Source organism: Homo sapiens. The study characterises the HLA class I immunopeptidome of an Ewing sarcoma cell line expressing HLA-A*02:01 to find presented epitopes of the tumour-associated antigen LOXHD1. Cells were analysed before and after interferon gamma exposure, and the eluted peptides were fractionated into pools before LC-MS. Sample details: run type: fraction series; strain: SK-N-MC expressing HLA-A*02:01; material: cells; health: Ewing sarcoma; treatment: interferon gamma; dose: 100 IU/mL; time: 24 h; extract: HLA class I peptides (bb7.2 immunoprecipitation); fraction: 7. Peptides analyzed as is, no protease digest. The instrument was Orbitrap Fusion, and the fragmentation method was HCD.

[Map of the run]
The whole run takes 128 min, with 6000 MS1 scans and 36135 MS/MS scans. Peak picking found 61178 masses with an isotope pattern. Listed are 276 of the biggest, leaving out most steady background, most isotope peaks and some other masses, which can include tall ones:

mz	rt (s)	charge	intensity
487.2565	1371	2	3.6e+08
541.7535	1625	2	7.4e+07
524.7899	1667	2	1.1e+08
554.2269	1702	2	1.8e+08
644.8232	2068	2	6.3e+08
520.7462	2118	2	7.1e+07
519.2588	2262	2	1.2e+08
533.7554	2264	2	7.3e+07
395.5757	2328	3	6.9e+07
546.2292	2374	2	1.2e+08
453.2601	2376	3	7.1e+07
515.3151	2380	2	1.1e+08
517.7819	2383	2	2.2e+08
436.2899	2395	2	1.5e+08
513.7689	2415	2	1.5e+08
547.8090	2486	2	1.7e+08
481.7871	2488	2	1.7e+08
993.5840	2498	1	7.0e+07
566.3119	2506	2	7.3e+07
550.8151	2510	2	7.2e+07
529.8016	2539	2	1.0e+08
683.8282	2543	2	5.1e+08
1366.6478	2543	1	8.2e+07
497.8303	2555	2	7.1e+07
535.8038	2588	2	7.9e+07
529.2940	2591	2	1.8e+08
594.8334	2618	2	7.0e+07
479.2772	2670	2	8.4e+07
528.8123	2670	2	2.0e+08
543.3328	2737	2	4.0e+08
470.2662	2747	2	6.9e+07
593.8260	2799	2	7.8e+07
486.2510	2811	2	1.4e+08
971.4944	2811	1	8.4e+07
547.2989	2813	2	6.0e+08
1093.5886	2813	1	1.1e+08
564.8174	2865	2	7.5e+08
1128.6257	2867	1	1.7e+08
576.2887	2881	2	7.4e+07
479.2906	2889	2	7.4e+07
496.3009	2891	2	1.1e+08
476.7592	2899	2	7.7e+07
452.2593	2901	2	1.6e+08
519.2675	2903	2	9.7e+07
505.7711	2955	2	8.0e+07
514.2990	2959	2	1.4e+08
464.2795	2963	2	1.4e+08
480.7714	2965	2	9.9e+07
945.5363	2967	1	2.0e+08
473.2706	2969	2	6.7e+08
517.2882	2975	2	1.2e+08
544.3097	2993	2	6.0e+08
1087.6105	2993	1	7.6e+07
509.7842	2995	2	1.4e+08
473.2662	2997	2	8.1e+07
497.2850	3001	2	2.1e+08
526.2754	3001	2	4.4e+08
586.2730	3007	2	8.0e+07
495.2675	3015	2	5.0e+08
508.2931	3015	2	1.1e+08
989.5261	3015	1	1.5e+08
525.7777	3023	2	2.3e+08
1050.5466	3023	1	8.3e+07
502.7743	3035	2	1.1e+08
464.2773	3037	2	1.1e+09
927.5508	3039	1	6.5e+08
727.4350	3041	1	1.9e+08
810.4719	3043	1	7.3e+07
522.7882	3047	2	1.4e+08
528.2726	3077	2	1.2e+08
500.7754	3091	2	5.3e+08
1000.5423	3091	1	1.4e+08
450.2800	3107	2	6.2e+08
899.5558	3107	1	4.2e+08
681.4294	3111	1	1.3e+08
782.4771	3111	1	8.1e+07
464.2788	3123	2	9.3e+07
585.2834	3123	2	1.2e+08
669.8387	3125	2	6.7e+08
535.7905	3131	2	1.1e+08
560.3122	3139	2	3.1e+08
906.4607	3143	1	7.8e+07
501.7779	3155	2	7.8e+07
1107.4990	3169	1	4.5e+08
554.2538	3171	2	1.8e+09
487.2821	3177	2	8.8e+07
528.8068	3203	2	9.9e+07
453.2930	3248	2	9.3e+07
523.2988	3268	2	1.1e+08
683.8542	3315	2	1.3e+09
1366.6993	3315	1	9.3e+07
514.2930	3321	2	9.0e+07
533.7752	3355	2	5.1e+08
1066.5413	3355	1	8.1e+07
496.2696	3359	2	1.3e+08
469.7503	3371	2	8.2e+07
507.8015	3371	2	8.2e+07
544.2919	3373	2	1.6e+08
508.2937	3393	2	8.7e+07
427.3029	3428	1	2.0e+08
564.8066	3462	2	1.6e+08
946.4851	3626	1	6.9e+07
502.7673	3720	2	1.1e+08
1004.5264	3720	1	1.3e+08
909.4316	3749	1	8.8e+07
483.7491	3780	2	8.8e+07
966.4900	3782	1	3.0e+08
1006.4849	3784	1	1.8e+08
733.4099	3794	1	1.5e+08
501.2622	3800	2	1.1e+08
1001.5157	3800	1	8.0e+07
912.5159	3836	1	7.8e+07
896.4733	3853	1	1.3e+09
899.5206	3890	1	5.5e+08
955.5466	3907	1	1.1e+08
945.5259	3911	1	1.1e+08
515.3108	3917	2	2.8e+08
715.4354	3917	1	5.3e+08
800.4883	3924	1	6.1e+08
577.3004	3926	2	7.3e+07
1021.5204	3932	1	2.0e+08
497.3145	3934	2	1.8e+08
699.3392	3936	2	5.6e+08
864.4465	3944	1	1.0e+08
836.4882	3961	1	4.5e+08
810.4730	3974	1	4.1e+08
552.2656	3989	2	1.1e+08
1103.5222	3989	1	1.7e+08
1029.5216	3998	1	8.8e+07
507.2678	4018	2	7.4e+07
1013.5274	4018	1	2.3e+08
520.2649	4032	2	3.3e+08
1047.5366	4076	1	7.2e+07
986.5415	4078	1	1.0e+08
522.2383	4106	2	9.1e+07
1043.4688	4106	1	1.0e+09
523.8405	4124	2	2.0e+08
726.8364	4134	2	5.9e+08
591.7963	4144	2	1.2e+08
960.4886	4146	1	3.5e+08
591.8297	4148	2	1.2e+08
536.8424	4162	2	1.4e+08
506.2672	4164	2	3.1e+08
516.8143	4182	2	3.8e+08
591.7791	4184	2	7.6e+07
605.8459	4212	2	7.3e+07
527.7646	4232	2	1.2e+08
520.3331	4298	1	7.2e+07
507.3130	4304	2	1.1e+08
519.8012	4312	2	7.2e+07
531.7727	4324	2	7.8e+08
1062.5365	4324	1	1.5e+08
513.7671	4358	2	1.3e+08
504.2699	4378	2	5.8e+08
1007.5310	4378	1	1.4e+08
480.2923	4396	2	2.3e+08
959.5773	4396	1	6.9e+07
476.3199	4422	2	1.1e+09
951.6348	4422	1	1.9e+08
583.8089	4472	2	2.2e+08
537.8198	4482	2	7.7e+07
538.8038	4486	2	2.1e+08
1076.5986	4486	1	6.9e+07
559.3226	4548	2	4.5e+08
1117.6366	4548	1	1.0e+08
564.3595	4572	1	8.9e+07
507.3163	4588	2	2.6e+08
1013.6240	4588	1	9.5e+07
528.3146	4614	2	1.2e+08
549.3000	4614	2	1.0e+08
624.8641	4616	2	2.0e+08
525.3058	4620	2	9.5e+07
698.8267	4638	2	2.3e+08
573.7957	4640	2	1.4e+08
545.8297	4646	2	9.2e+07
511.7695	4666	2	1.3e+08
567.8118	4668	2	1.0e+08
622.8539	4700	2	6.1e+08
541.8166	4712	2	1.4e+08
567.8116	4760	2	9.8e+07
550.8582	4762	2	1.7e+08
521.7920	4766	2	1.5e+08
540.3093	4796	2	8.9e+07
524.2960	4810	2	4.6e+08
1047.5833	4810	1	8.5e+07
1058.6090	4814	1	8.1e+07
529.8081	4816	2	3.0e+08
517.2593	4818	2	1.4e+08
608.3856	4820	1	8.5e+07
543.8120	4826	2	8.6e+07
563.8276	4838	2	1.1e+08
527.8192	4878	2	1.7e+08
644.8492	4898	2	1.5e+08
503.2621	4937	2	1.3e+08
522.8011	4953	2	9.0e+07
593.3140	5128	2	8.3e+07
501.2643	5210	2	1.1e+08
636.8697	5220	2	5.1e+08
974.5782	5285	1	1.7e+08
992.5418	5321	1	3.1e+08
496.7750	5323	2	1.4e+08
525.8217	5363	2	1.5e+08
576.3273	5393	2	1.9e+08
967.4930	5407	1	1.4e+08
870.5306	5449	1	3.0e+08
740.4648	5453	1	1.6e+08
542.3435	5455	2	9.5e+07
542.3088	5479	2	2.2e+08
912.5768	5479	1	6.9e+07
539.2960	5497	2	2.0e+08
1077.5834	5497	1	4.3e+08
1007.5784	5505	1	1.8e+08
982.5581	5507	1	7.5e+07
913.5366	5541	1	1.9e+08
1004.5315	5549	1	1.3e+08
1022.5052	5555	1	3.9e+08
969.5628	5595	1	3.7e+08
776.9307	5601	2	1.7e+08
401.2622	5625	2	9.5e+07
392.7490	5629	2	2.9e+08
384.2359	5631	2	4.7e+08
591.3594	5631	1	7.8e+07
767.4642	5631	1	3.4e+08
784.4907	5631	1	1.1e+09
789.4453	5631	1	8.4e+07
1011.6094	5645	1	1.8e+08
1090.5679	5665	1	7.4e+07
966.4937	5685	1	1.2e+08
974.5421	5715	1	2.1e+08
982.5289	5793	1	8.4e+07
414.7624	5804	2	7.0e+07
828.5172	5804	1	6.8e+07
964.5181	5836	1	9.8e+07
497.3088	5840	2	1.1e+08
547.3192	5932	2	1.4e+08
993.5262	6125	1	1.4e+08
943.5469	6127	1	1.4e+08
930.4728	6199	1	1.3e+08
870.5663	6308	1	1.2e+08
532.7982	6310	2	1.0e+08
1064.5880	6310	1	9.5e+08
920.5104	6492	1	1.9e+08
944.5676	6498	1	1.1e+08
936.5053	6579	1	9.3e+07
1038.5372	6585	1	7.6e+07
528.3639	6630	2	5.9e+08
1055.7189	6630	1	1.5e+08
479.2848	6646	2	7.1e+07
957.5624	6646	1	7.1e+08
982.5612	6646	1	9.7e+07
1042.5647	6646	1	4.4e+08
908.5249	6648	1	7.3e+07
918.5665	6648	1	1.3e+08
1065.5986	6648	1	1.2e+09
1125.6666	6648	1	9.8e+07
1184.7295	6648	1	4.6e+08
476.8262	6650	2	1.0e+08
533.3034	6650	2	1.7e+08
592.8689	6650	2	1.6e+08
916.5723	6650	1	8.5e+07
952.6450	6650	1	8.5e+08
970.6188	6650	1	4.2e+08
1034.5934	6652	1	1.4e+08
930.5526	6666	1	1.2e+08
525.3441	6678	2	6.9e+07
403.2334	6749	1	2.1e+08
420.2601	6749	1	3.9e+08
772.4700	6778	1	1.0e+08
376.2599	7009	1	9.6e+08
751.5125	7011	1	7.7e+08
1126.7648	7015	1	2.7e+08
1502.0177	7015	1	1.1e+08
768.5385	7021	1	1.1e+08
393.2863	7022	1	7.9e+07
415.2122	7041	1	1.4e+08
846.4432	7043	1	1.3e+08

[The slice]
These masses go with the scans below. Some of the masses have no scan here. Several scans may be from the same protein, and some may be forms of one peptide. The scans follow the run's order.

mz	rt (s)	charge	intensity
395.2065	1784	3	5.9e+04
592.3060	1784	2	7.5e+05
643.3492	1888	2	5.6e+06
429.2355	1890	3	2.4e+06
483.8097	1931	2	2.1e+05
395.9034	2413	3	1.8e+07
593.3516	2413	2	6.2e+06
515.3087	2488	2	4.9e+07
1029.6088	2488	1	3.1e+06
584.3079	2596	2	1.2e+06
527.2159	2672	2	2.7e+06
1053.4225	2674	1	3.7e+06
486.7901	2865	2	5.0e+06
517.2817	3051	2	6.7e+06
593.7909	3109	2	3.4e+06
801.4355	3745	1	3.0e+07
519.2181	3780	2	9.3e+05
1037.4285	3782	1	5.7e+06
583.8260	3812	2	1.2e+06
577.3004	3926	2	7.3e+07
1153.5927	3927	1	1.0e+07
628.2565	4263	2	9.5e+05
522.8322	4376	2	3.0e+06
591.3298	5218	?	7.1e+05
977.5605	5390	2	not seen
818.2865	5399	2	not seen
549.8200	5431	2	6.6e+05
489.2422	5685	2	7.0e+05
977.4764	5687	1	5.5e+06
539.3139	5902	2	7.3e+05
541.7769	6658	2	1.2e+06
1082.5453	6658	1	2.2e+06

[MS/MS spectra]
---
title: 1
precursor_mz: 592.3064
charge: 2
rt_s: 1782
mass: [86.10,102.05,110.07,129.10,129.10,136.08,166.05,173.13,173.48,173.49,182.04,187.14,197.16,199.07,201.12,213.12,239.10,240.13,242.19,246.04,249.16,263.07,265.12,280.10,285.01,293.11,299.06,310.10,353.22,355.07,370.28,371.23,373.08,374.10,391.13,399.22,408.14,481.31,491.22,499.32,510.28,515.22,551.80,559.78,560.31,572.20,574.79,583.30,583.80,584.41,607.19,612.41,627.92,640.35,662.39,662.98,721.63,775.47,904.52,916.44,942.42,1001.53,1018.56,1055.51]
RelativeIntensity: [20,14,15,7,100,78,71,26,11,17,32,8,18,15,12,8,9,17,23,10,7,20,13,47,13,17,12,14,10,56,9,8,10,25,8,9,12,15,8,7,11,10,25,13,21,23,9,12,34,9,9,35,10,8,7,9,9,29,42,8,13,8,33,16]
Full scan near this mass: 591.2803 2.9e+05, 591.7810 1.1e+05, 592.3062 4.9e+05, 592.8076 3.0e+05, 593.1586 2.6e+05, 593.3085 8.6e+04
Candidate: KLKEIYENM(ox) (0.99)
Source protein: 26S proteasome non-ATPase regulatory subunit 2 (PSMD2, Q13200)
Assignments: 86.10 immonium L/I | 102.05 immonium E | 136.08 immonium Y | 166.05 y1 | 242.19 b2 | 263.07 y2-NH3 | 265.12 internal-YE-CO | 280.10 y2 | 293.11 internal-YE | 353.22 internal-LKE-H2O | 370.28 b3 | 371.23 internal-LKE | 391.13 y3-H2O | 481.31 b4-H2O | 499.32 b4 | 560.31 prec-CH4SO^2+ | 572.20 y4 | 583.30 prec-H2O^2+ | 583.80 prec-NH3^2+ | 584.41 a5 | 612.41 b5 | 775.47 b6 | 904.52 b7 | 942.42 y7 | 1001.53 b8-NH3 | 1018.56 b8 | 1055.51 y8

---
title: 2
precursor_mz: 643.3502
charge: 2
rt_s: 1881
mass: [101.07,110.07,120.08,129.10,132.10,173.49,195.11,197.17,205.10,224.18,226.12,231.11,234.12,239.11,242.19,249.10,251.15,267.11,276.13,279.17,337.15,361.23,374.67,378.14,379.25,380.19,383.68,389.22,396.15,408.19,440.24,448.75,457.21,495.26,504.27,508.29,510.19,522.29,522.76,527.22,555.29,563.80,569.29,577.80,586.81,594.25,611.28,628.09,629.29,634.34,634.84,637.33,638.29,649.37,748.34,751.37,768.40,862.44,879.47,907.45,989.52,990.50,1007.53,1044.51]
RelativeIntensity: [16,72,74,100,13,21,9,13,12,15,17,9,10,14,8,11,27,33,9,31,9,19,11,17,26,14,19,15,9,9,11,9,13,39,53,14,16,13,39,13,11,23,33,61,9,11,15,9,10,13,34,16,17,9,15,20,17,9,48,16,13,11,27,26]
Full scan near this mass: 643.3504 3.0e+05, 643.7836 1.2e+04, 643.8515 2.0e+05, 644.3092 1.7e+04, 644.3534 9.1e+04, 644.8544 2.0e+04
Candidate: KLHEENKQFL (0.99)
Source protein: Large subunit GTPase 1 homolog (LSG1, Q9H089)
Assignments: 101.07 immonium Q | 110.07 immonium H | 120.08 immonium F | 132.10 y1 | 224.18 b2-H2O | 239.11 internal-HE-CO | 242.19 b2 | 249.10 internal-HE-H2O | 251.15 internal-LH | 267.11 internal-HE | 276.13 internal-QF | 279.17 y2 | 361.23 b3-H2O | 378.14 internal-HEE-H2O | 379.25 b3 | 380.19 internal-LHE | 389.22 y3-H2O | 396.15 internal-HEE | 440.24 b7^2+ | 495.26 b8-H2O^2+ | 504.27 b8^2+ | 508.29 b4 | 510.19 internal-HEEN | 522.76 y8^2+ | 569.29 b9-NH3^2+ | 577.80 b9^2+ | 634.34 prec-H2O^2+ | 634.84 prec-NH3^2+ | 637.33 b5 | 649.37 y5 | 751.37 b6 | 862.44 b7-NH3 | 879.47 b7 | 907.45 y7 | 989.52 b8-H2O | 990.50 b8-NH3 | 1007.53 b8 | 1044.51 y8

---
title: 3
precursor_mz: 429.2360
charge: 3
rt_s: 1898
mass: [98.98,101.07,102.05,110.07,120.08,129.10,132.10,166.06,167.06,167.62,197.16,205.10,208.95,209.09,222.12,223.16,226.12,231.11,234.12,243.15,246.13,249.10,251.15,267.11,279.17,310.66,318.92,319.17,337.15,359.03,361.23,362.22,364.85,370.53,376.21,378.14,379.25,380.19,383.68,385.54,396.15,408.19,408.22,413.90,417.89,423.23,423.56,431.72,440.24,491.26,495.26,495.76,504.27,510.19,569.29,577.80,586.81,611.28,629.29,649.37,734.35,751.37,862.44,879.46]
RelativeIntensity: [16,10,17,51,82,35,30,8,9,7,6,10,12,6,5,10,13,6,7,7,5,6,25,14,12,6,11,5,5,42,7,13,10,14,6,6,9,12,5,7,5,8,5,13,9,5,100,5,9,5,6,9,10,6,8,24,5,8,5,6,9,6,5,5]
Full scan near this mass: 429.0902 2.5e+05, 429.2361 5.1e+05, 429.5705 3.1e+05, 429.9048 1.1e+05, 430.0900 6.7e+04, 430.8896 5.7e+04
The same neutral mass as scan 2, at another charge and at about the same time. Shared peaks include that scan's b6, b7, b7^2+, b8^2+, b9^2+, y1, y2 and y5.
Candidate: KLHEENKQFL (0.99)
Source protein: Large subunit GTPase 1 homolog (LSG1, Q9H089)
Assignments: 101.07 immonium Q | 102.05 immonium E | 110.07 immonium H | 120.08 immonium F | 132.10 y1 | 223.16 internal-LH-CO | 243.15 internal-NK | 246.13 b4-NH3^2+ | 249.10 internal-HE-H2O | 251.15 internal-LH | 267.11 internal-HE | 279.17 y2 | 310.66 b5-NH3^2+ | 319.17 b5^2+ | 361.23 b3-H2O | 362.22 b3-NH3 | 378.14 internal-HEE-H2O | 379.25 b3 | 380.19 internal-LHE | 396.15 internal-HEE | 423.23 prec-H2O^3+ | 423.56 prec-NH3^3+ | 431.72 b7-NH3^2+ | 440.24 b7^2+ | 491.26 b4-NH3 | 495.26 b8-H2O^2+ | 495.76 b8-NH3^2+ | 504.27 b8^2+ | 510.19 internal-HEEN | 569.29 b9-NH3^2+ | 577.80 b9^2+ | 649.37 y5 | 734.35 b6-NH3 | 751.37 b6 | 862.44 b7-NH3 | 879.46 b7

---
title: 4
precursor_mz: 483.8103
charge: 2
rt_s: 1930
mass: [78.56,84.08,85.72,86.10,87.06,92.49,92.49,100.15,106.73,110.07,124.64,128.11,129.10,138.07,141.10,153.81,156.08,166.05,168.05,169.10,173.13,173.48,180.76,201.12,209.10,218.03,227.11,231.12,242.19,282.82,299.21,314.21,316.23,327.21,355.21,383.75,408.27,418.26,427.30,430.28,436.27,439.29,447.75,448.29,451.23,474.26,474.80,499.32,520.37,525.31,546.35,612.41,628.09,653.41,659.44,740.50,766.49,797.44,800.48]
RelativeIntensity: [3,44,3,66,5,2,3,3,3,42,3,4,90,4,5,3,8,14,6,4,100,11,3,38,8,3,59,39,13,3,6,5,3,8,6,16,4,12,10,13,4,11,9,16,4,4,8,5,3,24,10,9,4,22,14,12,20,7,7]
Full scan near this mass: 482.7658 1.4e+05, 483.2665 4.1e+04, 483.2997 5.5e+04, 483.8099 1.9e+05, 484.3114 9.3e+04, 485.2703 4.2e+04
Candidate: SLLKGLKHA (0.99)
Source protein: Cyclin-dependent kinase 14 (CDK14, O94921) (or a close relative)
Assignments: 84.08 immonium K-NH3 | 86.10 immonium L/I | 110.07 immonium H | 173.13 a2 | 201.12 b2 | 209.10 y2-H2O | 227.11 y2 | 242.19 internal-LK | 299.21 internal-LKG | 314.21 b3 | 327.21 y6^2+ | 355.21 y3 | 383.75 y7^2+ | 427.30 internal-KGLK | 430.28 b8-H2O^2+ | 436.27 internal-GLKH | 439.29 b8^2+ | 474.80 prec-H2O^2+ | 499.32 b5 | 525.31 y5 | 612.41 b6 | 653.41 y6 | 740.50 b7 | 766.49 y7

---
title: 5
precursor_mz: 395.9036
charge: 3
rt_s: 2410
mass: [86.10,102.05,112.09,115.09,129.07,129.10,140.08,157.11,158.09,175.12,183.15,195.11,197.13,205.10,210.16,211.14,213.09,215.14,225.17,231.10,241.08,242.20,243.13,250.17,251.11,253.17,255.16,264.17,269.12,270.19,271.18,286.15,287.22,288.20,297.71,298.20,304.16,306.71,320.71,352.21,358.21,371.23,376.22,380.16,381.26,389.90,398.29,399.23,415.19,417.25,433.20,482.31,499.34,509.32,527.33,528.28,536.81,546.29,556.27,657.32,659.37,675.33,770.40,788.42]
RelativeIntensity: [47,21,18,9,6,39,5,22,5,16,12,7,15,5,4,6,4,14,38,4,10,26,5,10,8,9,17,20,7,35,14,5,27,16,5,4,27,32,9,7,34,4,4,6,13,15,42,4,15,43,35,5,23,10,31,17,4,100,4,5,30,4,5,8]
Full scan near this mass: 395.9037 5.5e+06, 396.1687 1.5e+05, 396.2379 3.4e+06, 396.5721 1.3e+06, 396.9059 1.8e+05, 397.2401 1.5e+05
Candidate: RIKELEERI (0.75); or RLKEIEERL (0.25)
Source protein: Phospholipase DDHD1 (DDHD1, Q8NEL9) (or a close relative)
Assignments (top candidate): 86.10 immonium L/I | 102.05 immonium E | 112.09 immonium R-NH3 | 215.14 internal-EL-CO | 242.20 a2 | 243.13 internal-EL | 253.17 b2-NH3 | 255.16 b4-H2O^2+ | 264.17 b4^2+ | 270.19 b2 | 271.18 y2-NH3 | 286.15 internal-ER | 288.20 y2 | 320.71 b5^2+ | 381.26 b3-NH3 | 389.90 prec-H2O^3+ | 398.29 b3 | 399.23 y3-H2O | 415.19 internal-EER | 417.25 y3 | 499.34 a4 | 509.32 b4-H2O | 527.33 b4 | 528.28 y4-H2O | 546.29 y4 | 659.37 y5 | 770.40 y6-H2O | 788.42 y6

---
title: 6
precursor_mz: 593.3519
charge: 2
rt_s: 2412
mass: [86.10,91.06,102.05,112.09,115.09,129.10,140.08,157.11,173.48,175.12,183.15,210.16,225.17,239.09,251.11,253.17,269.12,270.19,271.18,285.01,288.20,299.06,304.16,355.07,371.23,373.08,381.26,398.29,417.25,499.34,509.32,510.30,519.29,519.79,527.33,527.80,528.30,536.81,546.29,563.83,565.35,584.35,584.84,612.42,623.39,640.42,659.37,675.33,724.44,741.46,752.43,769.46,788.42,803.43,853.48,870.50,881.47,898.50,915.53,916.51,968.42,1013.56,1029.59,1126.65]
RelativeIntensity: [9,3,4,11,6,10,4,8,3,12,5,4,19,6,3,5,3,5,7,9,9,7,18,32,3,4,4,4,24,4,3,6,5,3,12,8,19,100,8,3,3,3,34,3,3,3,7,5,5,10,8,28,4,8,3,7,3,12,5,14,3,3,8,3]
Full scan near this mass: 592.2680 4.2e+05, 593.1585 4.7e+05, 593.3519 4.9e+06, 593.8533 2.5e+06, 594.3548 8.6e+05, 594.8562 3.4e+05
Candidate: RIKELEERI (0.75); or RLKEIEERL (0.25)
Source protein: Phospholipase DDHD1 (DDHD1, Q8NEL9) (or a close relative)
Assignments (top candidate): 86.10 immonium L/I | 102.05 immonium E | 112.09 immonium R-NH3 | 253.17 b2-NH3 | 270.19 b2 | 271.18 y2-NH3 | 288.20 y2 | 371.23 internal-IKE | 381.26 b3-NH3 | 398.29 b3 | 417.25 y3 | 499.34 a4 | 509.32 b4-H2O | 510.30 b4-NH3 | 519.29 b8-NH3^2+ | 527.33 b4 | 527.80 b8^2+ | 546.29 y4 | 584.35 prec-H2O^2+ | 584.84 prec-NH3^2+ | 612.42 a5 | 623.39 b5-NH3 | 640.42 b5 | 659.37 y5 | 741.46 a6 | 752.43 b6-NH3 | 769.46 b6 | 788.42 y6 | 870.50 a7 | 881.47 b7-NH3 | 898.50 b7 | 916.51 y7 | 1029.59 y8

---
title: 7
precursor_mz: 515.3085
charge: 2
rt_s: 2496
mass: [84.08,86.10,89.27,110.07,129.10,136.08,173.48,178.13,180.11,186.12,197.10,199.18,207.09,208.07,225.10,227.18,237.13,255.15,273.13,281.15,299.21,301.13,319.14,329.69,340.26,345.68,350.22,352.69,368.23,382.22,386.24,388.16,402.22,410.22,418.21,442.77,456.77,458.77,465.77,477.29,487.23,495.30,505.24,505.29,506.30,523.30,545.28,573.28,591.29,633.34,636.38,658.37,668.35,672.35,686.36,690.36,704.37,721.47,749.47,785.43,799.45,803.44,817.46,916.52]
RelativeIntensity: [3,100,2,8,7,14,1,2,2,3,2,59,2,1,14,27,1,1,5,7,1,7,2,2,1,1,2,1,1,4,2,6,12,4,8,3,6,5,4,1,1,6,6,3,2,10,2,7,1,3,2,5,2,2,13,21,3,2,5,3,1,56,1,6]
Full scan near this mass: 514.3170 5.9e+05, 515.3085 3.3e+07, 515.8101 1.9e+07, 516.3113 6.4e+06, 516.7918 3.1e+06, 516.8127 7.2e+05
Candidate: IILGKSHYV (0.99)
Source protein: 26S proteasome non-ATPase regulatory subunit 2 (PSMD2, Q13200)
Assignments: 84.08 immonium K-NH3 | 86.10 immonium L/I | 110.07 immonium H | 136.08 immonium Y | 186.12 internal-GK | 197.10 internal-SH-CO | 199.18 a2 | 207.09 internal-SH-H2O | 225.10 internal-SH | 227.18 b2 | 273.13 internal-HY-CO | 281.15 y2 | 299.21 internal-LGK | 301.13 internal-HY | 340.26 b3 | 345.68 y6^2+ | 386.24 internal-LGKS | 388.16 internal-SHY | 402.22 y7^2+ | 410.22 internal-GKSH | 418.21 y3 | 456.77 b8^2+ | 458.77 y8^2+ | 487.23 y4-H2O | 505.24 y4 | 506.30 prec-H2O^2+ | 633.34 y5 | 672.35 y6-H2O | 690.36 y6 | 721.47 a7 | 749.47 b7 | 785.43 y7-H2O | 803.44 y7 | 916.52 y8

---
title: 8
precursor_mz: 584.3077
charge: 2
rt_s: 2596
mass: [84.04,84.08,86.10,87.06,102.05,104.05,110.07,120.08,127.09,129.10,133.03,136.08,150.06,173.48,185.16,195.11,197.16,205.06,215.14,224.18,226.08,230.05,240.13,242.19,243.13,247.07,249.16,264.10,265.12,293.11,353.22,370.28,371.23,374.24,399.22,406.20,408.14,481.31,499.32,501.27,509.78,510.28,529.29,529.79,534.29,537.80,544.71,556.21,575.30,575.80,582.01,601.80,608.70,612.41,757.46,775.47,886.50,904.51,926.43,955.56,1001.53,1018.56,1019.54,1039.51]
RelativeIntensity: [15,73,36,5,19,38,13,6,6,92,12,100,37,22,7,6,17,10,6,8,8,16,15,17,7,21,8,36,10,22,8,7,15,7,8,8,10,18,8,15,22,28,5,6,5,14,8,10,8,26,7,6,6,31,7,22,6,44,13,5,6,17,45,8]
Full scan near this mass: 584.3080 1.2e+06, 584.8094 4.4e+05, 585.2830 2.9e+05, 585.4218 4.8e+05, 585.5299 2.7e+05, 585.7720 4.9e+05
Compared with scan 1, the neutral mass is about 16.00 Da lighter. The peaks in common include scan 1's b2, b3, b4, b5, b6, b7 and b8. Moved by the same mass: that scan's y1 to 150.06, y2 to 264.10, y4 to 556.21, y7 to 926.43, y8 to 1039.51.
Candidate: KLKEIYENM (0.99)
Source protein: 26S proteasome non-ATPase regulatory subunit 2 (PSMD2, Q13200)
Assignments: 84.04 immonium E-H2O | 84.08 immonium K-NH3 | 86.10 immonium L/I | 87.06 immonium N | 102.05 immonium E | 104.05 immonium M | 136.08 immonium Y | 150.06 y1 | 215.14 internal-EI-CO | 224.18 b2-H2O | 242.19 b2 | 243.13 internal-EI | 247.07 y2-NH3 | 264.10 y2 | 265.12 internal-YE-CO | 293.11 internal-YE | 353.22 internal-LKE-H2O | 370.28 b3 | 371.23 internal-LKE | 406.20 internal-EIY | 481.31 b4-H2O | 499.32 b4 | 501.27 b8-NH3^2+ | 509.78 b8^2+ | 534.29 internal-KEIY | 556.21 y4 | 575.30 prec-H2O^2+ | 575.80 prec-NH3^2+ | 612.41 b5 | 757.46 b6-H2O | 775.47 b6 | 886.50 b7-H2O | 904.51 b7 | 926.43 y7 | 1001.53 b8-NH3 | 1018.56 b8 | 1039.51 y8

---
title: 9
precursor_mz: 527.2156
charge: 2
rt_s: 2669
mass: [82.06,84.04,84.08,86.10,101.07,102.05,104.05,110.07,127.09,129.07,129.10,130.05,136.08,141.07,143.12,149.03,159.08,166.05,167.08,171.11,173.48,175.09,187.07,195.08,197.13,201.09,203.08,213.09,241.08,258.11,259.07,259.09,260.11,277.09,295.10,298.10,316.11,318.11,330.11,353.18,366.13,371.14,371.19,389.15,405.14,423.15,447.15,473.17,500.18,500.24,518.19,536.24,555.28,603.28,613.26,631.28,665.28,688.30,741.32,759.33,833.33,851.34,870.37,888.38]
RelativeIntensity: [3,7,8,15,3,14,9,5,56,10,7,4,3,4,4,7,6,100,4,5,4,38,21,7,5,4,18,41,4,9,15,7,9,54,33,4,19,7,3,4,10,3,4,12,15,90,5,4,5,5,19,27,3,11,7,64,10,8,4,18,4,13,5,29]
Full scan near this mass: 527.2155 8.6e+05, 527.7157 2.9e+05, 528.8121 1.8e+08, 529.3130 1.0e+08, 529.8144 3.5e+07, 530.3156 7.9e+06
Candidate: AMGEEIGAEM(ox) (0.99)
Source protein: 26S proteasome non-ATPase regulatory subunit 2 (PSMD2, Q13200)
Assignments: 84.04 immonium E-H2O | 86.10 immonium L/I | 101.07 internal-GA-CO | 102.05 immonium E | 104.05 immonium M | 129.07 internal-GA | 143.12 internal-IG-CO | 159.08 internal-GE-CO | 166.05 y1 | 171.11 internal-IG | 175.09 a2 | 187.07 internal-GE | 201.09 internal-AE | 203.08 b2 | 241.08 internal-EE-H2O | 258.11 internal-GAE | 259.09 internal-EE | 260.11 b3 | 277.09 y2-H2O | 295.10 y2 | 298.10 internal-GEE-H2O | 316.11 internal-GEE | 318.11 internal-MGE | 366.13 y3 | 371.14 b4-H2O | 371.19 internal-EIGA | 389.15 b4 | 405.14 y4-H2O | 423.15 y4 | 447.15 internal-MGEE | 500.18 b5-H2O | 518.19 b5 | 536.24 y5 | 603.28 a6 | 613.26 b6-H2O | 631.28 b6 | 665.28 y6 | 688.30 b7 | 741.32 b8-H2O | 759.33 b8 | 833.33 y8-H2O | 851.34 y8 | 870.37 b9-H2O | 888.38 b9

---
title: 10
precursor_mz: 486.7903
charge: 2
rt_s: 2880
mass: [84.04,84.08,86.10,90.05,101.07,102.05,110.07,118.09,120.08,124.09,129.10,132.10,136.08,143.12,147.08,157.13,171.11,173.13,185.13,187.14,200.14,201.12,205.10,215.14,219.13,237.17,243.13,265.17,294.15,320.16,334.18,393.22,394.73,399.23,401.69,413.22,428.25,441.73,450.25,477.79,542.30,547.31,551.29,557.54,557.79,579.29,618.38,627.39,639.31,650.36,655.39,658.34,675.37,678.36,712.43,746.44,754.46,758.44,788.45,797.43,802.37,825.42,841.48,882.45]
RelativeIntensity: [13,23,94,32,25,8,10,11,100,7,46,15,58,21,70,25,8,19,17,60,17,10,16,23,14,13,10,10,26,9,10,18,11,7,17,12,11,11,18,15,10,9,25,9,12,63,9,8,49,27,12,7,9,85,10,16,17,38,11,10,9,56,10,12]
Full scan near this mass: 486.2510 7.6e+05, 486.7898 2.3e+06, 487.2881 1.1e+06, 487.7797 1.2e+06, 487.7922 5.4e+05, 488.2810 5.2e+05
Candidate: TLAQKAVEL (0.55); or LALAGGVATSI (0.10)
Source protein: Mitotic deacetylase-associated SANT domain protein (MIDEAS, Q6PJG2), if the peptide is right
Assignments (top candidate): 84.04 immonium E-H2O | 84.08 immonium K-NH3 | 86.10 immonium L/I | 101.07 immonium Q | 102.05 immonium E | 132.10 y1 | 187.14 a2 | 215.14 b2 | 243.13 y2-H2O | 477.79 prec-H2O^2+ | 712.43 b7 | 758.44 y7 | 841.48 b8

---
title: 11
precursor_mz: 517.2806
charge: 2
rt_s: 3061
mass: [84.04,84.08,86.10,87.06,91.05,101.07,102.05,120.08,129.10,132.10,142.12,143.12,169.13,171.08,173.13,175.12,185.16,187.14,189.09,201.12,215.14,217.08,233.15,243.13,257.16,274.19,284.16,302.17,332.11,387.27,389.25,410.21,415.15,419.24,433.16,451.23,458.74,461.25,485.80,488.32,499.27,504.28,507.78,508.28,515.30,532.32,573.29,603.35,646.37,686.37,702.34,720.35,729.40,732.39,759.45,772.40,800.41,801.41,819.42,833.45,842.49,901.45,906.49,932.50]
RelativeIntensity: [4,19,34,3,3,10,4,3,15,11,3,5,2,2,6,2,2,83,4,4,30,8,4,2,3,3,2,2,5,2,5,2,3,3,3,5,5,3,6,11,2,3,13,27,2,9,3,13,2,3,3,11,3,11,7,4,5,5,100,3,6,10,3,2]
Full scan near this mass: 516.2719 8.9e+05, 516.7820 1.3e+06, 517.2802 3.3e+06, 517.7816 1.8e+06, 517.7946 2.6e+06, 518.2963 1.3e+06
Candidate: TLSEDTIRV (0.99)
Source protein: Serine/threonine-protein kinase ULK2 (ULK2, Q8IYT8)
Assignments: 84.04 immonium E-H2O | 86.10 immonium L/I | 102.05 immonium E | 173.13 internal-LS-CO | 187.14 a2 | 189.09 internal-SE-CO | 201.12 internal-LS | 215.14 b2 | 217.08 internal-SE | 257.16 y2-NH3 | 274.19 y2 | 284.16 b3-H2O | 302.17 b3 | 332.11 internal-SED | 387.27 y3 | 410.21 y7^2+ | 433.16 internal-SEDT | 458.74 b8^2+ | 488.32 y4 | 508.28 prec-H2O^2+ | 603.35 y5 | 732.39 y6 | 801.41 y7-H2O | 819.42 y7 | 932.50 y8

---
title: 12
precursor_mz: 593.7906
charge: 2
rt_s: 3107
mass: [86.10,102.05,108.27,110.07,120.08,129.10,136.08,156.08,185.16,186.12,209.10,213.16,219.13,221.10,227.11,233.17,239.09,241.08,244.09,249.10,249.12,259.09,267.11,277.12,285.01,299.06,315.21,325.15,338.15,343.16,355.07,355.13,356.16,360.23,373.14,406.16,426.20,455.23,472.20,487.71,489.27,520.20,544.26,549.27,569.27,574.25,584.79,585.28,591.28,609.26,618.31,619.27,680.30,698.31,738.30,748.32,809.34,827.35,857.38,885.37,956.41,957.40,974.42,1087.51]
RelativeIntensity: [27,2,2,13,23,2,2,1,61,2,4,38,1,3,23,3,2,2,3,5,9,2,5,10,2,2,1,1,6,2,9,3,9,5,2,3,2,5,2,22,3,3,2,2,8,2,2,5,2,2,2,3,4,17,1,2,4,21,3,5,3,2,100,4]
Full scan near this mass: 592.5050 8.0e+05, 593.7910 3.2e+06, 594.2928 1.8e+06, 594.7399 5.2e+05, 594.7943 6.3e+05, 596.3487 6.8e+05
Candidate: VIFEENVEHA (0.99)
Source protein: General transcription factor 3C polypeptide 6 (GTF3C6, Q969F1)
Assignments: 86.10 immonium L/I | 102.05 immonium E | 110.07 immonium H | 120.08 immonium F | 185.16 a2 | 209.10 y2-H2O | 213.16 b2 | 227.11 y2 | 241.08 internal-EE-H2O | 244.09 internal-EN | 249.10 internal-EH-H2O | 249.12 internal-FE-CO | 259.09 internal-EE | 267.11 internal-EH | 277.12 internal-FE | 325.15 internal-ENV-H2O | 338.15 y3-H2O | 343.16 internal-ENV | 355.13 internal-EEN-H2O | 356.16 y3 | 360.23 b3 | 373.14 internal-EEN | 406.16 internal-FEE | 455.23 y4 | 472.20 internal-EENV | 487.71 y8^2+ | 489.27 b4 | 520.20 internal-FEEN | 544.26 y9^2+ | 549.27 b9^2+ | 569.27 y5 | 584.79 prec-H2O^2+ | 585.28 prec-NH3^2+ | 618.31 b5 | 680.30 y6-H2O | 698.31 y6 | 809.34 y7-H2O | 827.35 y7 | 956.41 y8-H2O | 957.40 y8-NH3 | 974.42 y8 | 1087.51 y9

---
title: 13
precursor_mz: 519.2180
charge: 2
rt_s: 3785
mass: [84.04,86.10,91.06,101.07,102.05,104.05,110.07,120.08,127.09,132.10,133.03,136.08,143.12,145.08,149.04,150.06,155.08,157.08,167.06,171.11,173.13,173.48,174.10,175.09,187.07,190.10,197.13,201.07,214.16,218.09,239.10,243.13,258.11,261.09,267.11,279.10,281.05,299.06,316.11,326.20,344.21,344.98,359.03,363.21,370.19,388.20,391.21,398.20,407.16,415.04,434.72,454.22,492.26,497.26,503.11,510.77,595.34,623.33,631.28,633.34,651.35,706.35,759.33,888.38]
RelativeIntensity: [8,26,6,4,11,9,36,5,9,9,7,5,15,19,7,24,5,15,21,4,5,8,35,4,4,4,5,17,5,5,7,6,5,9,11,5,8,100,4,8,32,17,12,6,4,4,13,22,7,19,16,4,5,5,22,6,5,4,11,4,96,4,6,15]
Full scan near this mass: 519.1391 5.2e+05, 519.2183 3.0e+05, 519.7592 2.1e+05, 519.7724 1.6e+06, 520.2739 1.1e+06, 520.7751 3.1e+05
Against scan 9, the neutral mass is about 16.00 Da lighter. Recurring here: scan 9's b6, b8 and b9. Moved by the same mass: scan 9's y1 to 150.06, y2 to 279.10, y4 to 407.16.
Candidate: AMGEEIGAEM (0.90)
Source protein: 26S proteasome non-ATPase regulatory subunit 2 (PSMD2, Q13200)
Assignments: 84.04 immonium E-H2O | 86.10 immonium L/I | 102.05 immonium E | 104.05 immonium M | 150.06 y1 | 175.09 a2 | 261.09 y2-H2O | 279.10 y2 | 407.16 y4 | 631.28 b6 | 759.33 b8 | 888.38 b9

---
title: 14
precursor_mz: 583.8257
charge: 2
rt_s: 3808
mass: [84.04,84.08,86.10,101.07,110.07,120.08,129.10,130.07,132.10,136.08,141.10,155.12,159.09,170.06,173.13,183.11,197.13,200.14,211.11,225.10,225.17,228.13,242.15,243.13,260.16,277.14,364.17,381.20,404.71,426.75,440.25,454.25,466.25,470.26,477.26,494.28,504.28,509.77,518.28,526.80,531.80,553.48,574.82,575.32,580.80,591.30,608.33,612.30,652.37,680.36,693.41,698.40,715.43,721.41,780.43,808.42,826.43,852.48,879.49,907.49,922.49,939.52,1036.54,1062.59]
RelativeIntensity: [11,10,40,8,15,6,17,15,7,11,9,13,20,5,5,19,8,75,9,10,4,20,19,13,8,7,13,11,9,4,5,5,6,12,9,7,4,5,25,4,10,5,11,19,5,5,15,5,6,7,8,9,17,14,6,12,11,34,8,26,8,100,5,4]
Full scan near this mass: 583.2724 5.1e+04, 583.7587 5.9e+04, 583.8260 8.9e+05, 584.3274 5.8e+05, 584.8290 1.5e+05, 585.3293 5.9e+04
Candidate: NLSHRLWQL (0.99)
Source protein: Protein ADM2 (ADM2, Q7Z4H4)
Assignments: 84.04 immonium Q-NH3 | 86.10 immonium L/I | 101.07 immonium Q | 110.07 immonium H | 132.10 y1 | 159.09 immonium W | 200.14 a2 | 211.11 b2-NH3 | 225.10 internal-SH | 228.13 b2 | 242.15 y2-H2O | 243.13 y2-NH3 | 260.16 y2 | 381.20 internal-SHR | 426.75 y6^2+ | 454.25 b7^2+ | 470.26 y7^2+ | 494.28 internal-LSHR | 509.77 b8-NH3^2+ | 518.28 b8^2+ | 526.80 y8^2+ | 574.82 prec-H2O^2+ | 575.32 prec-NH3^2+ | 591.30 b5-NH3 | 608.33 b5 | 693.41 a6 | 698.40 y5-NH3 | 715.43 y5 | 721.41 b6 | 852.48 y6 | 879.49 a7 | 907.49 b7 | 922.49 y7-NH3 | 939.52 y7

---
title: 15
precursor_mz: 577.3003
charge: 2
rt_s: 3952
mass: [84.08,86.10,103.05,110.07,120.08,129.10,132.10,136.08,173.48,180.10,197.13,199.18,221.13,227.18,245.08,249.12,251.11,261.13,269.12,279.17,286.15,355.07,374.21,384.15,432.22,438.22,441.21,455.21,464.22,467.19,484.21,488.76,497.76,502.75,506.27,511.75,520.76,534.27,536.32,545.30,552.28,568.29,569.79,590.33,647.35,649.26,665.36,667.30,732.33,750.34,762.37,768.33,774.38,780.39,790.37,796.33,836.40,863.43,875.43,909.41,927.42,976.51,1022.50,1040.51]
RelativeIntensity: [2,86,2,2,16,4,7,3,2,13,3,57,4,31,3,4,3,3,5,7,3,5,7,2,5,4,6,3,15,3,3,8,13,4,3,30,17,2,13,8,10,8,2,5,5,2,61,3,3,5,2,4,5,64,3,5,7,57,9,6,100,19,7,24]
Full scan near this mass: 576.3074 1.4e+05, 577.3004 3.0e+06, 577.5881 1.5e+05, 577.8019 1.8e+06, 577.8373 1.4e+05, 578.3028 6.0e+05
Candidate: ILM(ox)DERTFL (0.99)
Source protein: Ubiquitin carboxyl-terminal hydrolase 34 (USP34, Q70CQ2)
Assignments: 86.10 immonium L/I | 120.08 immonium F | 132.10 y1 | 199.18 a2 | 221.13 internal-TF-CO | 227.18 b2 | 245.08 internal-DE | 249.12 internal-TF | 261.13 internal-LM(ox) | 279.17 y2 | 286.15 internal-ER | 374.21 b3 | 432.22 y7-CH4SO^2+ | 438.22 b7^2+ | 455.21 y7-H2O^2+ | 464.22 y7^2+ | 488.76 y8-CH4SO^2+ | 502.75 b8-H2O^2+ | 511.75 b8^2+ | 520.76 y8^2+ | 534.27 internal-ERTF | 536.32 y4 | 545.30 prec-CH4SO^2+ | 568.29 prec-H2O^2+ | 647.35 y5-H2O | 665.36 y5 | 762.37 y6-H2O | 774.38 b6 | 780.39 y6 | 863.43 y7-CH4SO | 875.43 b7 | 909.41 y7-H2O | 927.42 y7 | 976.51 y8-CH4SO | 1022.50 b8 | 1040.51 y8

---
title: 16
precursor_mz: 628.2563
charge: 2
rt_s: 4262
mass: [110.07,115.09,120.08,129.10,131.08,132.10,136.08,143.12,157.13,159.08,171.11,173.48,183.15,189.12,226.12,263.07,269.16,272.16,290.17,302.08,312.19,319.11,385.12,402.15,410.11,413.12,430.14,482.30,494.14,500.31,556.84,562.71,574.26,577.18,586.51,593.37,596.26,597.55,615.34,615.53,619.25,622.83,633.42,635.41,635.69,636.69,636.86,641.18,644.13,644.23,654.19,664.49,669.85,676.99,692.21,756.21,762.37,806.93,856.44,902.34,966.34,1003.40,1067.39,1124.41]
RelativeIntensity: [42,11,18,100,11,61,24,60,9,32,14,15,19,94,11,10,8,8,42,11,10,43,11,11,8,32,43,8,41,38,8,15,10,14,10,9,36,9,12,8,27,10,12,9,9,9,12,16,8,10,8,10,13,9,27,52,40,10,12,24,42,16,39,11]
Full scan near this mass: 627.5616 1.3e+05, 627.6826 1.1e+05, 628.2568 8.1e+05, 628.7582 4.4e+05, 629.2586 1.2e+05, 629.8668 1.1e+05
Candidate: no confident match

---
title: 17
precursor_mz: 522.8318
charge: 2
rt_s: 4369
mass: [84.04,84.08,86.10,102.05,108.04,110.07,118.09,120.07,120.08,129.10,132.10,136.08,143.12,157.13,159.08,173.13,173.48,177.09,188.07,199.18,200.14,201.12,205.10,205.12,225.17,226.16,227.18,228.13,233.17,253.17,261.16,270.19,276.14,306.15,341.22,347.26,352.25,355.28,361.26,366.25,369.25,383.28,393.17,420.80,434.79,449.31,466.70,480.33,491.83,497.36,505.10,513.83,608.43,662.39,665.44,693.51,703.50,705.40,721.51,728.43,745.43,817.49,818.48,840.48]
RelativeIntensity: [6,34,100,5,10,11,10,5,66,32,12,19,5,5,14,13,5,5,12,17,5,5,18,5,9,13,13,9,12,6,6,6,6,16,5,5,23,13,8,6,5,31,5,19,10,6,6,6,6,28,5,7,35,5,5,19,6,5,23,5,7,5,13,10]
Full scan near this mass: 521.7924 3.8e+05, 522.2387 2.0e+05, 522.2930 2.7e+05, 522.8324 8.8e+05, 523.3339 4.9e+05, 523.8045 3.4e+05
Candidate: RLLPKLFGT (0.99)
Source protein: Ubiquitin carboxyl-terminal hydrolase 34 (USP34, Q70CQ2)
Assignments: 84.08 immonium K-NH3 | 86.10 immonium L/I | 102.05 y1-H2O | 120.07 y1 | 120.08 immonium F | 159.08 y2-H2O | 177.09 y2 | 199.18 internal-LL-CO | 205.10 internal-FG | 226.16 internal-PK | 227.18 internal-LL | 233.17 internal-LF-CO | 253.17 b2-NH3 | 261.16 internal-LF | 270.19 b2 | 306.15 y3-H2O | 352.25 b6-H2O^2+ | 355.28 a3 | 361.26 b6^2+ | 366.25 b3-NH3 | 383.28 b3 | 434.79 b7^2+ | 480.33 b4 | 513.83 prec-H2O^2+ | 608.43 b5 | 662.39 y6 | 693.51 a6 | 703.50 b6-H2O | 721.51 b6

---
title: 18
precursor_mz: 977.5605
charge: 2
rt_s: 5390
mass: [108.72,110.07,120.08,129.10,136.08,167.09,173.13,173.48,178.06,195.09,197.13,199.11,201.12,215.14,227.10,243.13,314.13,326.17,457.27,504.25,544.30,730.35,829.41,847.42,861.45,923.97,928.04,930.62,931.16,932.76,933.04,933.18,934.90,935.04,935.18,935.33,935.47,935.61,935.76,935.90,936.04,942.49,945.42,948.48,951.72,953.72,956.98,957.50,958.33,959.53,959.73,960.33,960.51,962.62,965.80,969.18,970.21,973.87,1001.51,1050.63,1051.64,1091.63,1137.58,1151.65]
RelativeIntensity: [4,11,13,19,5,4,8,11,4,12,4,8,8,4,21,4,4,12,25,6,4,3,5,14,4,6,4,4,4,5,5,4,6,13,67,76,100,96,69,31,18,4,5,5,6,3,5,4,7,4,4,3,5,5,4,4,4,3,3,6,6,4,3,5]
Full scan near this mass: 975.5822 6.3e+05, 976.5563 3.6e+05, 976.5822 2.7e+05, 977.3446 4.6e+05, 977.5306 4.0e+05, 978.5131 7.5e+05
Candidate: unassigned

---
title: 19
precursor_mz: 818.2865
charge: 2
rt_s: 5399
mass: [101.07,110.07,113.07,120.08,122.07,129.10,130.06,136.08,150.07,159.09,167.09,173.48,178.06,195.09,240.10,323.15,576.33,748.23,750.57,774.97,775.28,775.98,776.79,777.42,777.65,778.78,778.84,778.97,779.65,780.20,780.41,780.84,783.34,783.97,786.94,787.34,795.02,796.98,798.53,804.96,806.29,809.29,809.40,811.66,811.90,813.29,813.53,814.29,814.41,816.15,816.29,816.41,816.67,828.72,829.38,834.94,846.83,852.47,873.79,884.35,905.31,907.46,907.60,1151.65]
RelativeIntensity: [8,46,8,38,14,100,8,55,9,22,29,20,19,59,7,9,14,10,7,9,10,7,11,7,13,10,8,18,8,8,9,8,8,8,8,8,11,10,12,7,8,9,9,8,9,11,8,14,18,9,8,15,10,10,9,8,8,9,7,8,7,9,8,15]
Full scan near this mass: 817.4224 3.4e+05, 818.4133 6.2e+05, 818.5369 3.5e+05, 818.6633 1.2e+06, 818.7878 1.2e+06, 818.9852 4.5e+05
Candidate: unassigned

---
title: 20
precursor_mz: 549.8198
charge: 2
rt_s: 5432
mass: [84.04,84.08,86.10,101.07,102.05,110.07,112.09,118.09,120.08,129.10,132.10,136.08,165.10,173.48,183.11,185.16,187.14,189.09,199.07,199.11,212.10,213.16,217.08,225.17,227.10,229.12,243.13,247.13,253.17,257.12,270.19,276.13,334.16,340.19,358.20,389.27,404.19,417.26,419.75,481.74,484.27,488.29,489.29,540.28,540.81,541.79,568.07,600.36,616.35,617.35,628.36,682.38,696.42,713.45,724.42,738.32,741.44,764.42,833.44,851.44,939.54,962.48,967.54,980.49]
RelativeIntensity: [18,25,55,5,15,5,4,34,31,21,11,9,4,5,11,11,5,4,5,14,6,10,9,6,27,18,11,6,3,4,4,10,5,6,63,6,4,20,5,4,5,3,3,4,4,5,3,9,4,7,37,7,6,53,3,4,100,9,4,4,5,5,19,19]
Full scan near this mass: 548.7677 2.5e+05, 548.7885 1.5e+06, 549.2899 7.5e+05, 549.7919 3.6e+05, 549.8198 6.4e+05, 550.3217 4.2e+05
Candidate: RLFPNLPEL (0.99)
Source protein: Rho guanine nucleotide exchange factor 11 (ARHGEF11, O15085)
Assignments: 84.04 immonium E-H2O | 86.10 immonium L/I | 102.05 immonium E | 112.09 immonium R-NH3 | 120.08 immonium F | 132.10 y1 | 199.11 internal-PE-CO | 212.10 internal-PN | 227.10 internal-PE | 243.13 y2-H2O | 253.17 b2-NH3 | 270.19 b2 | 340.19 y3-H2O | 358.20 y3 | 389.27 a3 | 417.26 b3 | 419.75 b7^2+ | 484.27 b8^2+ | 540.81 prec-H2O^2+ | 600.36 a5 | 628.36 b5 | 682.38 y6 | 713.45 a6 | 724.42 b6-NH3 | 741.44 b6 | 939.54 a8 | 967.54 b8

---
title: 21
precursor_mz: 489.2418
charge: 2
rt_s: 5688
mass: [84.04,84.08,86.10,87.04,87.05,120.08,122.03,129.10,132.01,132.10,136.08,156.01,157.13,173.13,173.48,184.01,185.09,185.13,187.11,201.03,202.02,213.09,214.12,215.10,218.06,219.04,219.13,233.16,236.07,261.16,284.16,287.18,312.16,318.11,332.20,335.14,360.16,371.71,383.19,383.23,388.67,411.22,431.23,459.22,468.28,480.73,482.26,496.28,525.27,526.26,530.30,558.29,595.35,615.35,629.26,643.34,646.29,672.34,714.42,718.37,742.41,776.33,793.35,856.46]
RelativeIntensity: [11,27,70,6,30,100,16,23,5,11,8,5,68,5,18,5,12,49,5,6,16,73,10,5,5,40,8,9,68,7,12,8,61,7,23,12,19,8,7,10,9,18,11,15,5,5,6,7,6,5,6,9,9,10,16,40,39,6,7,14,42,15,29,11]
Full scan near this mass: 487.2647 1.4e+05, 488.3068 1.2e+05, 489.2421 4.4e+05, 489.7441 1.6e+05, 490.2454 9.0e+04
Candidate: ALFPDVVNC (0.99)
Source protein: AP-1 complex subunit beta-1 (AP1B1, Q10567)
Assignments: 86.10 immonium L/I | 87.05 immonium N | 120.08 immonium F | 122.03 y1 | 157.13 a2 | 185.09 internal-PD-CO | 185.13 b2 | 187.11 internal-DV-CO | 213.09 internal-PD | 214.12 internal-VN | 215.10 internal-DV | 218.06 y2-H2O | 219.04 y2-NH3 | 233.16 internal-LF-CO | 236.07 y2 | 261.16 internal-LF | 312.16 internal-PDV | 318.11 y3-NH3 | 332.20 b3 | 335.14 y3 | 360.16 internal-FPD | 411.22 internal-PDVV | 459.22 internal-FPDV | 480.73 prec-NH3^2+ | 525.27 internal-PDVVN | 526.26 b5-H2O | 615.35 a6 | 629.26 y6-NH3 | 643.34 b6 | 646.29 y6 | 714.42 a7 | 742.41 b7 | 776.33 y7-NH3 | 793.35 y7 | 856.46 b8

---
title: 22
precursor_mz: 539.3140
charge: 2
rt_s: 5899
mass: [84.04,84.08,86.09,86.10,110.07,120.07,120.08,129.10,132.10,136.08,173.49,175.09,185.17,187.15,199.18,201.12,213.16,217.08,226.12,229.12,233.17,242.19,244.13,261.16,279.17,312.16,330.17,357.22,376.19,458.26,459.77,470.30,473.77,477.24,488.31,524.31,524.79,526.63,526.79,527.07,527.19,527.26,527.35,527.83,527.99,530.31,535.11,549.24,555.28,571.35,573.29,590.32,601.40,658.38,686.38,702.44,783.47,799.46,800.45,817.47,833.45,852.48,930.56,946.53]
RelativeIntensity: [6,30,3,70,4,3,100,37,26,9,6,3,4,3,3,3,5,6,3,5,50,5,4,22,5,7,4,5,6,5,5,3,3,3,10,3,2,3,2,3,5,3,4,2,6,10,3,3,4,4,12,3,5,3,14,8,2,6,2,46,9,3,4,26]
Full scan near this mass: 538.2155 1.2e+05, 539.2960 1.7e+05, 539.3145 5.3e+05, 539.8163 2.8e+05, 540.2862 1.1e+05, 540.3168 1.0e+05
Candidate: FLDTLKDLI (0.99)
Source protein: AP-1 complex subunit beta-1 (AP1B1, Q10567)
Assignments: 84.08 immonium K-NH3 | 86.10 immonium L/I | 120.08 immonium F | 132.10 y1 | 201.12 internal-LD-CO | 217.08 internal-DT | 229.12 internal-LD | 233.17 a2 | 242.19 internal-LK | 244.13 internal-KD | 261.16 b2 | 312.16 internal-LDT-H2O | 330.17 internal-LDT | 357.22 internal-LKD | 376.19 b3 | 458.26 internal-DTLK | 470.30 y4-H2O | 473.77 b8^2+ | 477.24 b4 | 488.31 y4 | 530.31 prec-H2O^2+ | 590.32 b5 | 601.40 y5 | 702.44 y6 | 799.46 y7-H2O | 800.45 y7-NH3 | 817.47 y7 | 833.45 b7 | 930.56 y8 | 946.53 b8

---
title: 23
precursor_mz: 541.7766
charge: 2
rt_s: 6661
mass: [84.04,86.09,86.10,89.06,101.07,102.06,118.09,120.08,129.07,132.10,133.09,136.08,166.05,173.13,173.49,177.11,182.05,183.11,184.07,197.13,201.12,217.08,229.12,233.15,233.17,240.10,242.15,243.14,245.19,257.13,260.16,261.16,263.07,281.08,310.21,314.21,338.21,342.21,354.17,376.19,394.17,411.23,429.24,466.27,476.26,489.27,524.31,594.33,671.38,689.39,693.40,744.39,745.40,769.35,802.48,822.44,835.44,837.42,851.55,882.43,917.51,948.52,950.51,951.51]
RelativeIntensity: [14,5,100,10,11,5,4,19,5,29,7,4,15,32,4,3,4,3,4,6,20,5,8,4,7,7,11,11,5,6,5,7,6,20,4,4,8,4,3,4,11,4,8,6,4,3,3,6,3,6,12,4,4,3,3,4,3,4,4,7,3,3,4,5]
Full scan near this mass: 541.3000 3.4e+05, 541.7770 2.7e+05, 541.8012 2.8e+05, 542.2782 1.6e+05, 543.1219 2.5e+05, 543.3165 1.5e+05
Candidate: SLLDLFLDM(ox) (0.99)
Source protein: 26S proteasome non-ATPase regulatory subunit 11 (PSMD11, O00231)
Assignments: 86.10 immonium L/I | 102.06 y1-CH4SO | 120.08 immonium F | 166.05 y1 | 173.13 a2 | 183.11 b2-H2O | 201.12 b2 | 217.08 y2-CH4SO | 229.12 internal-LD | 233.17 internal-LF-CO | 261.16 internal-LF | 263.07 y2-H2O | 281.08 y2 | 314.21 b3 | 342.21 internal-LLD | 376.19 internal-DLF | 394.17 y3 | 411.23 b4-H2O | 429.24 b4 | 489.27 internal-LDLF | 524.31 b5-H2O | 671.38 b6-H2O | 689.39 b6 | 769.35 y6 | 802.48 b7 | 882.43 y7 | 917.51 b8

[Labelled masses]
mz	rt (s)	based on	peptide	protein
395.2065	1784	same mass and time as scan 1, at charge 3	KLKEIYENM(ox)	PSMD2
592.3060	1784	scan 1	KLKEIYENM(ox)	PSMD2
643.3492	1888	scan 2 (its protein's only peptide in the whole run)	KLHEENKQFL	LSG1 (rests on one peptide)
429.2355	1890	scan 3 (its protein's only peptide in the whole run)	KLHEENKQFL	LSG1 (rests on one peptide)
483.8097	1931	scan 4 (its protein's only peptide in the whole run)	SLLKGLKHA	CDK14 (or a close relative) (rests on one peptide)
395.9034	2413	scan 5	RIKELEERI (I or L uncertain)	DDHD1 (or a close relative)
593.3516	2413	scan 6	RIKELEERI (I or L uncertain)	DDHD1 (or a close relative)
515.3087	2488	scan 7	IILGKSHYV	PSMD2
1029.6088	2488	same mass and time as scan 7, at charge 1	IILGKSHYV	PSMD2
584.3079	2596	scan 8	KLKEIYENM	PSMD2
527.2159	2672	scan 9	AMGEEIGAEM(ox)	PSMD2
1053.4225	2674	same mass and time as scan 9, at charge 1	AMGEEIGAEM(ox)	PSMD2
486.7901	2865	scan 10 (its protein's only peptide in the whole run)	TLAQKAVEL (uncertain)	MIDEAS, if the peptide is right (rests on one peptide)
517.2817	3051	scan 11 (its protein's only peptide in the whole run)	TLSEDTIRV	ULK2 (rests on one peptide)
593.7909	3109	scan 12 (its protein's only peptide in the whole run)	VIFEENVEHA	GTF3C6 (rests on one peptide)
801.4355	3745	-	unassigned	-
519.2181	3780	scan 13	AMGEEIGAEM	PSMD2
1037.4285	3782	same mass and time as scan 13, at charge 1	AMGEEIGAEM	PSMD2
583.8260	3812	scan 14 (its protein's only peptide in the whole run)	NLSHRLWQL	ADM2 (rests on one peptide)
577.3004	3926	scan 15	ILM(ox)DERTFL	USP34
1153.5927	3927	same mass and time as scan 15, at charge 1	ILM(ox)DERTFL	USP34
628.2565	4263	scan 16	unassigned	-
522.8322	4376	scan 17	RLLPKLFGT	USP34
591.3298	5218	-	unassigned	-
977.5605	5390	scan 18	unassigned	-
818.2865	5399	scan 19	unassigned	-
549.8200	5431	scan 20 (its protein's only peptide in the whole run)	RLFPNLPEL	ARHGEF11 (rests on one peptide)
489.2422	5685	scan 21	ALFPDVVNC	AP1B1
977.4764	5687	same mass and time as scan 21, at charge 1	ALFPDVVNC	AP1B1
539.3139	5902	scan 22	FLDTLKDLI	AP1B1
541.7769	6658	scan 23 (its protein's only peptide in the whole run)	SLLDLFLDM(ox)	PSMD11 (rests on one peptide)
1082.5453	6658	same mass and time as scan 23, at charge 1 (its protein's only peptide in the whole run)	SLLDLFLDM(ox)	PSMD11 (rests on one peptide)

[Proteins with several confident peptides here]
- Scans 1, 7, 8, 9 and 13: 3 peptides of 26S proteasome non-ATPase regulatory subunit 2 (PSMD2, Q13200). These scans cover residues 105-113, 661-670 and 809-817 of its 908 residues.
- Scans 15 and 17: 2 peptides of Ubiquitin carboxyl-terminal hydrolase 34 (USP34, Q70CQ2). These scans cover residues 922-930 and 3220-3228 of its 3546 residues.
- Scans 21 and 22: 2 peptides of AP-1 complex subunit beta-1 (AP1B1, Q10567). These scans cover residues 49-57 and 161-169 of its 949 residues.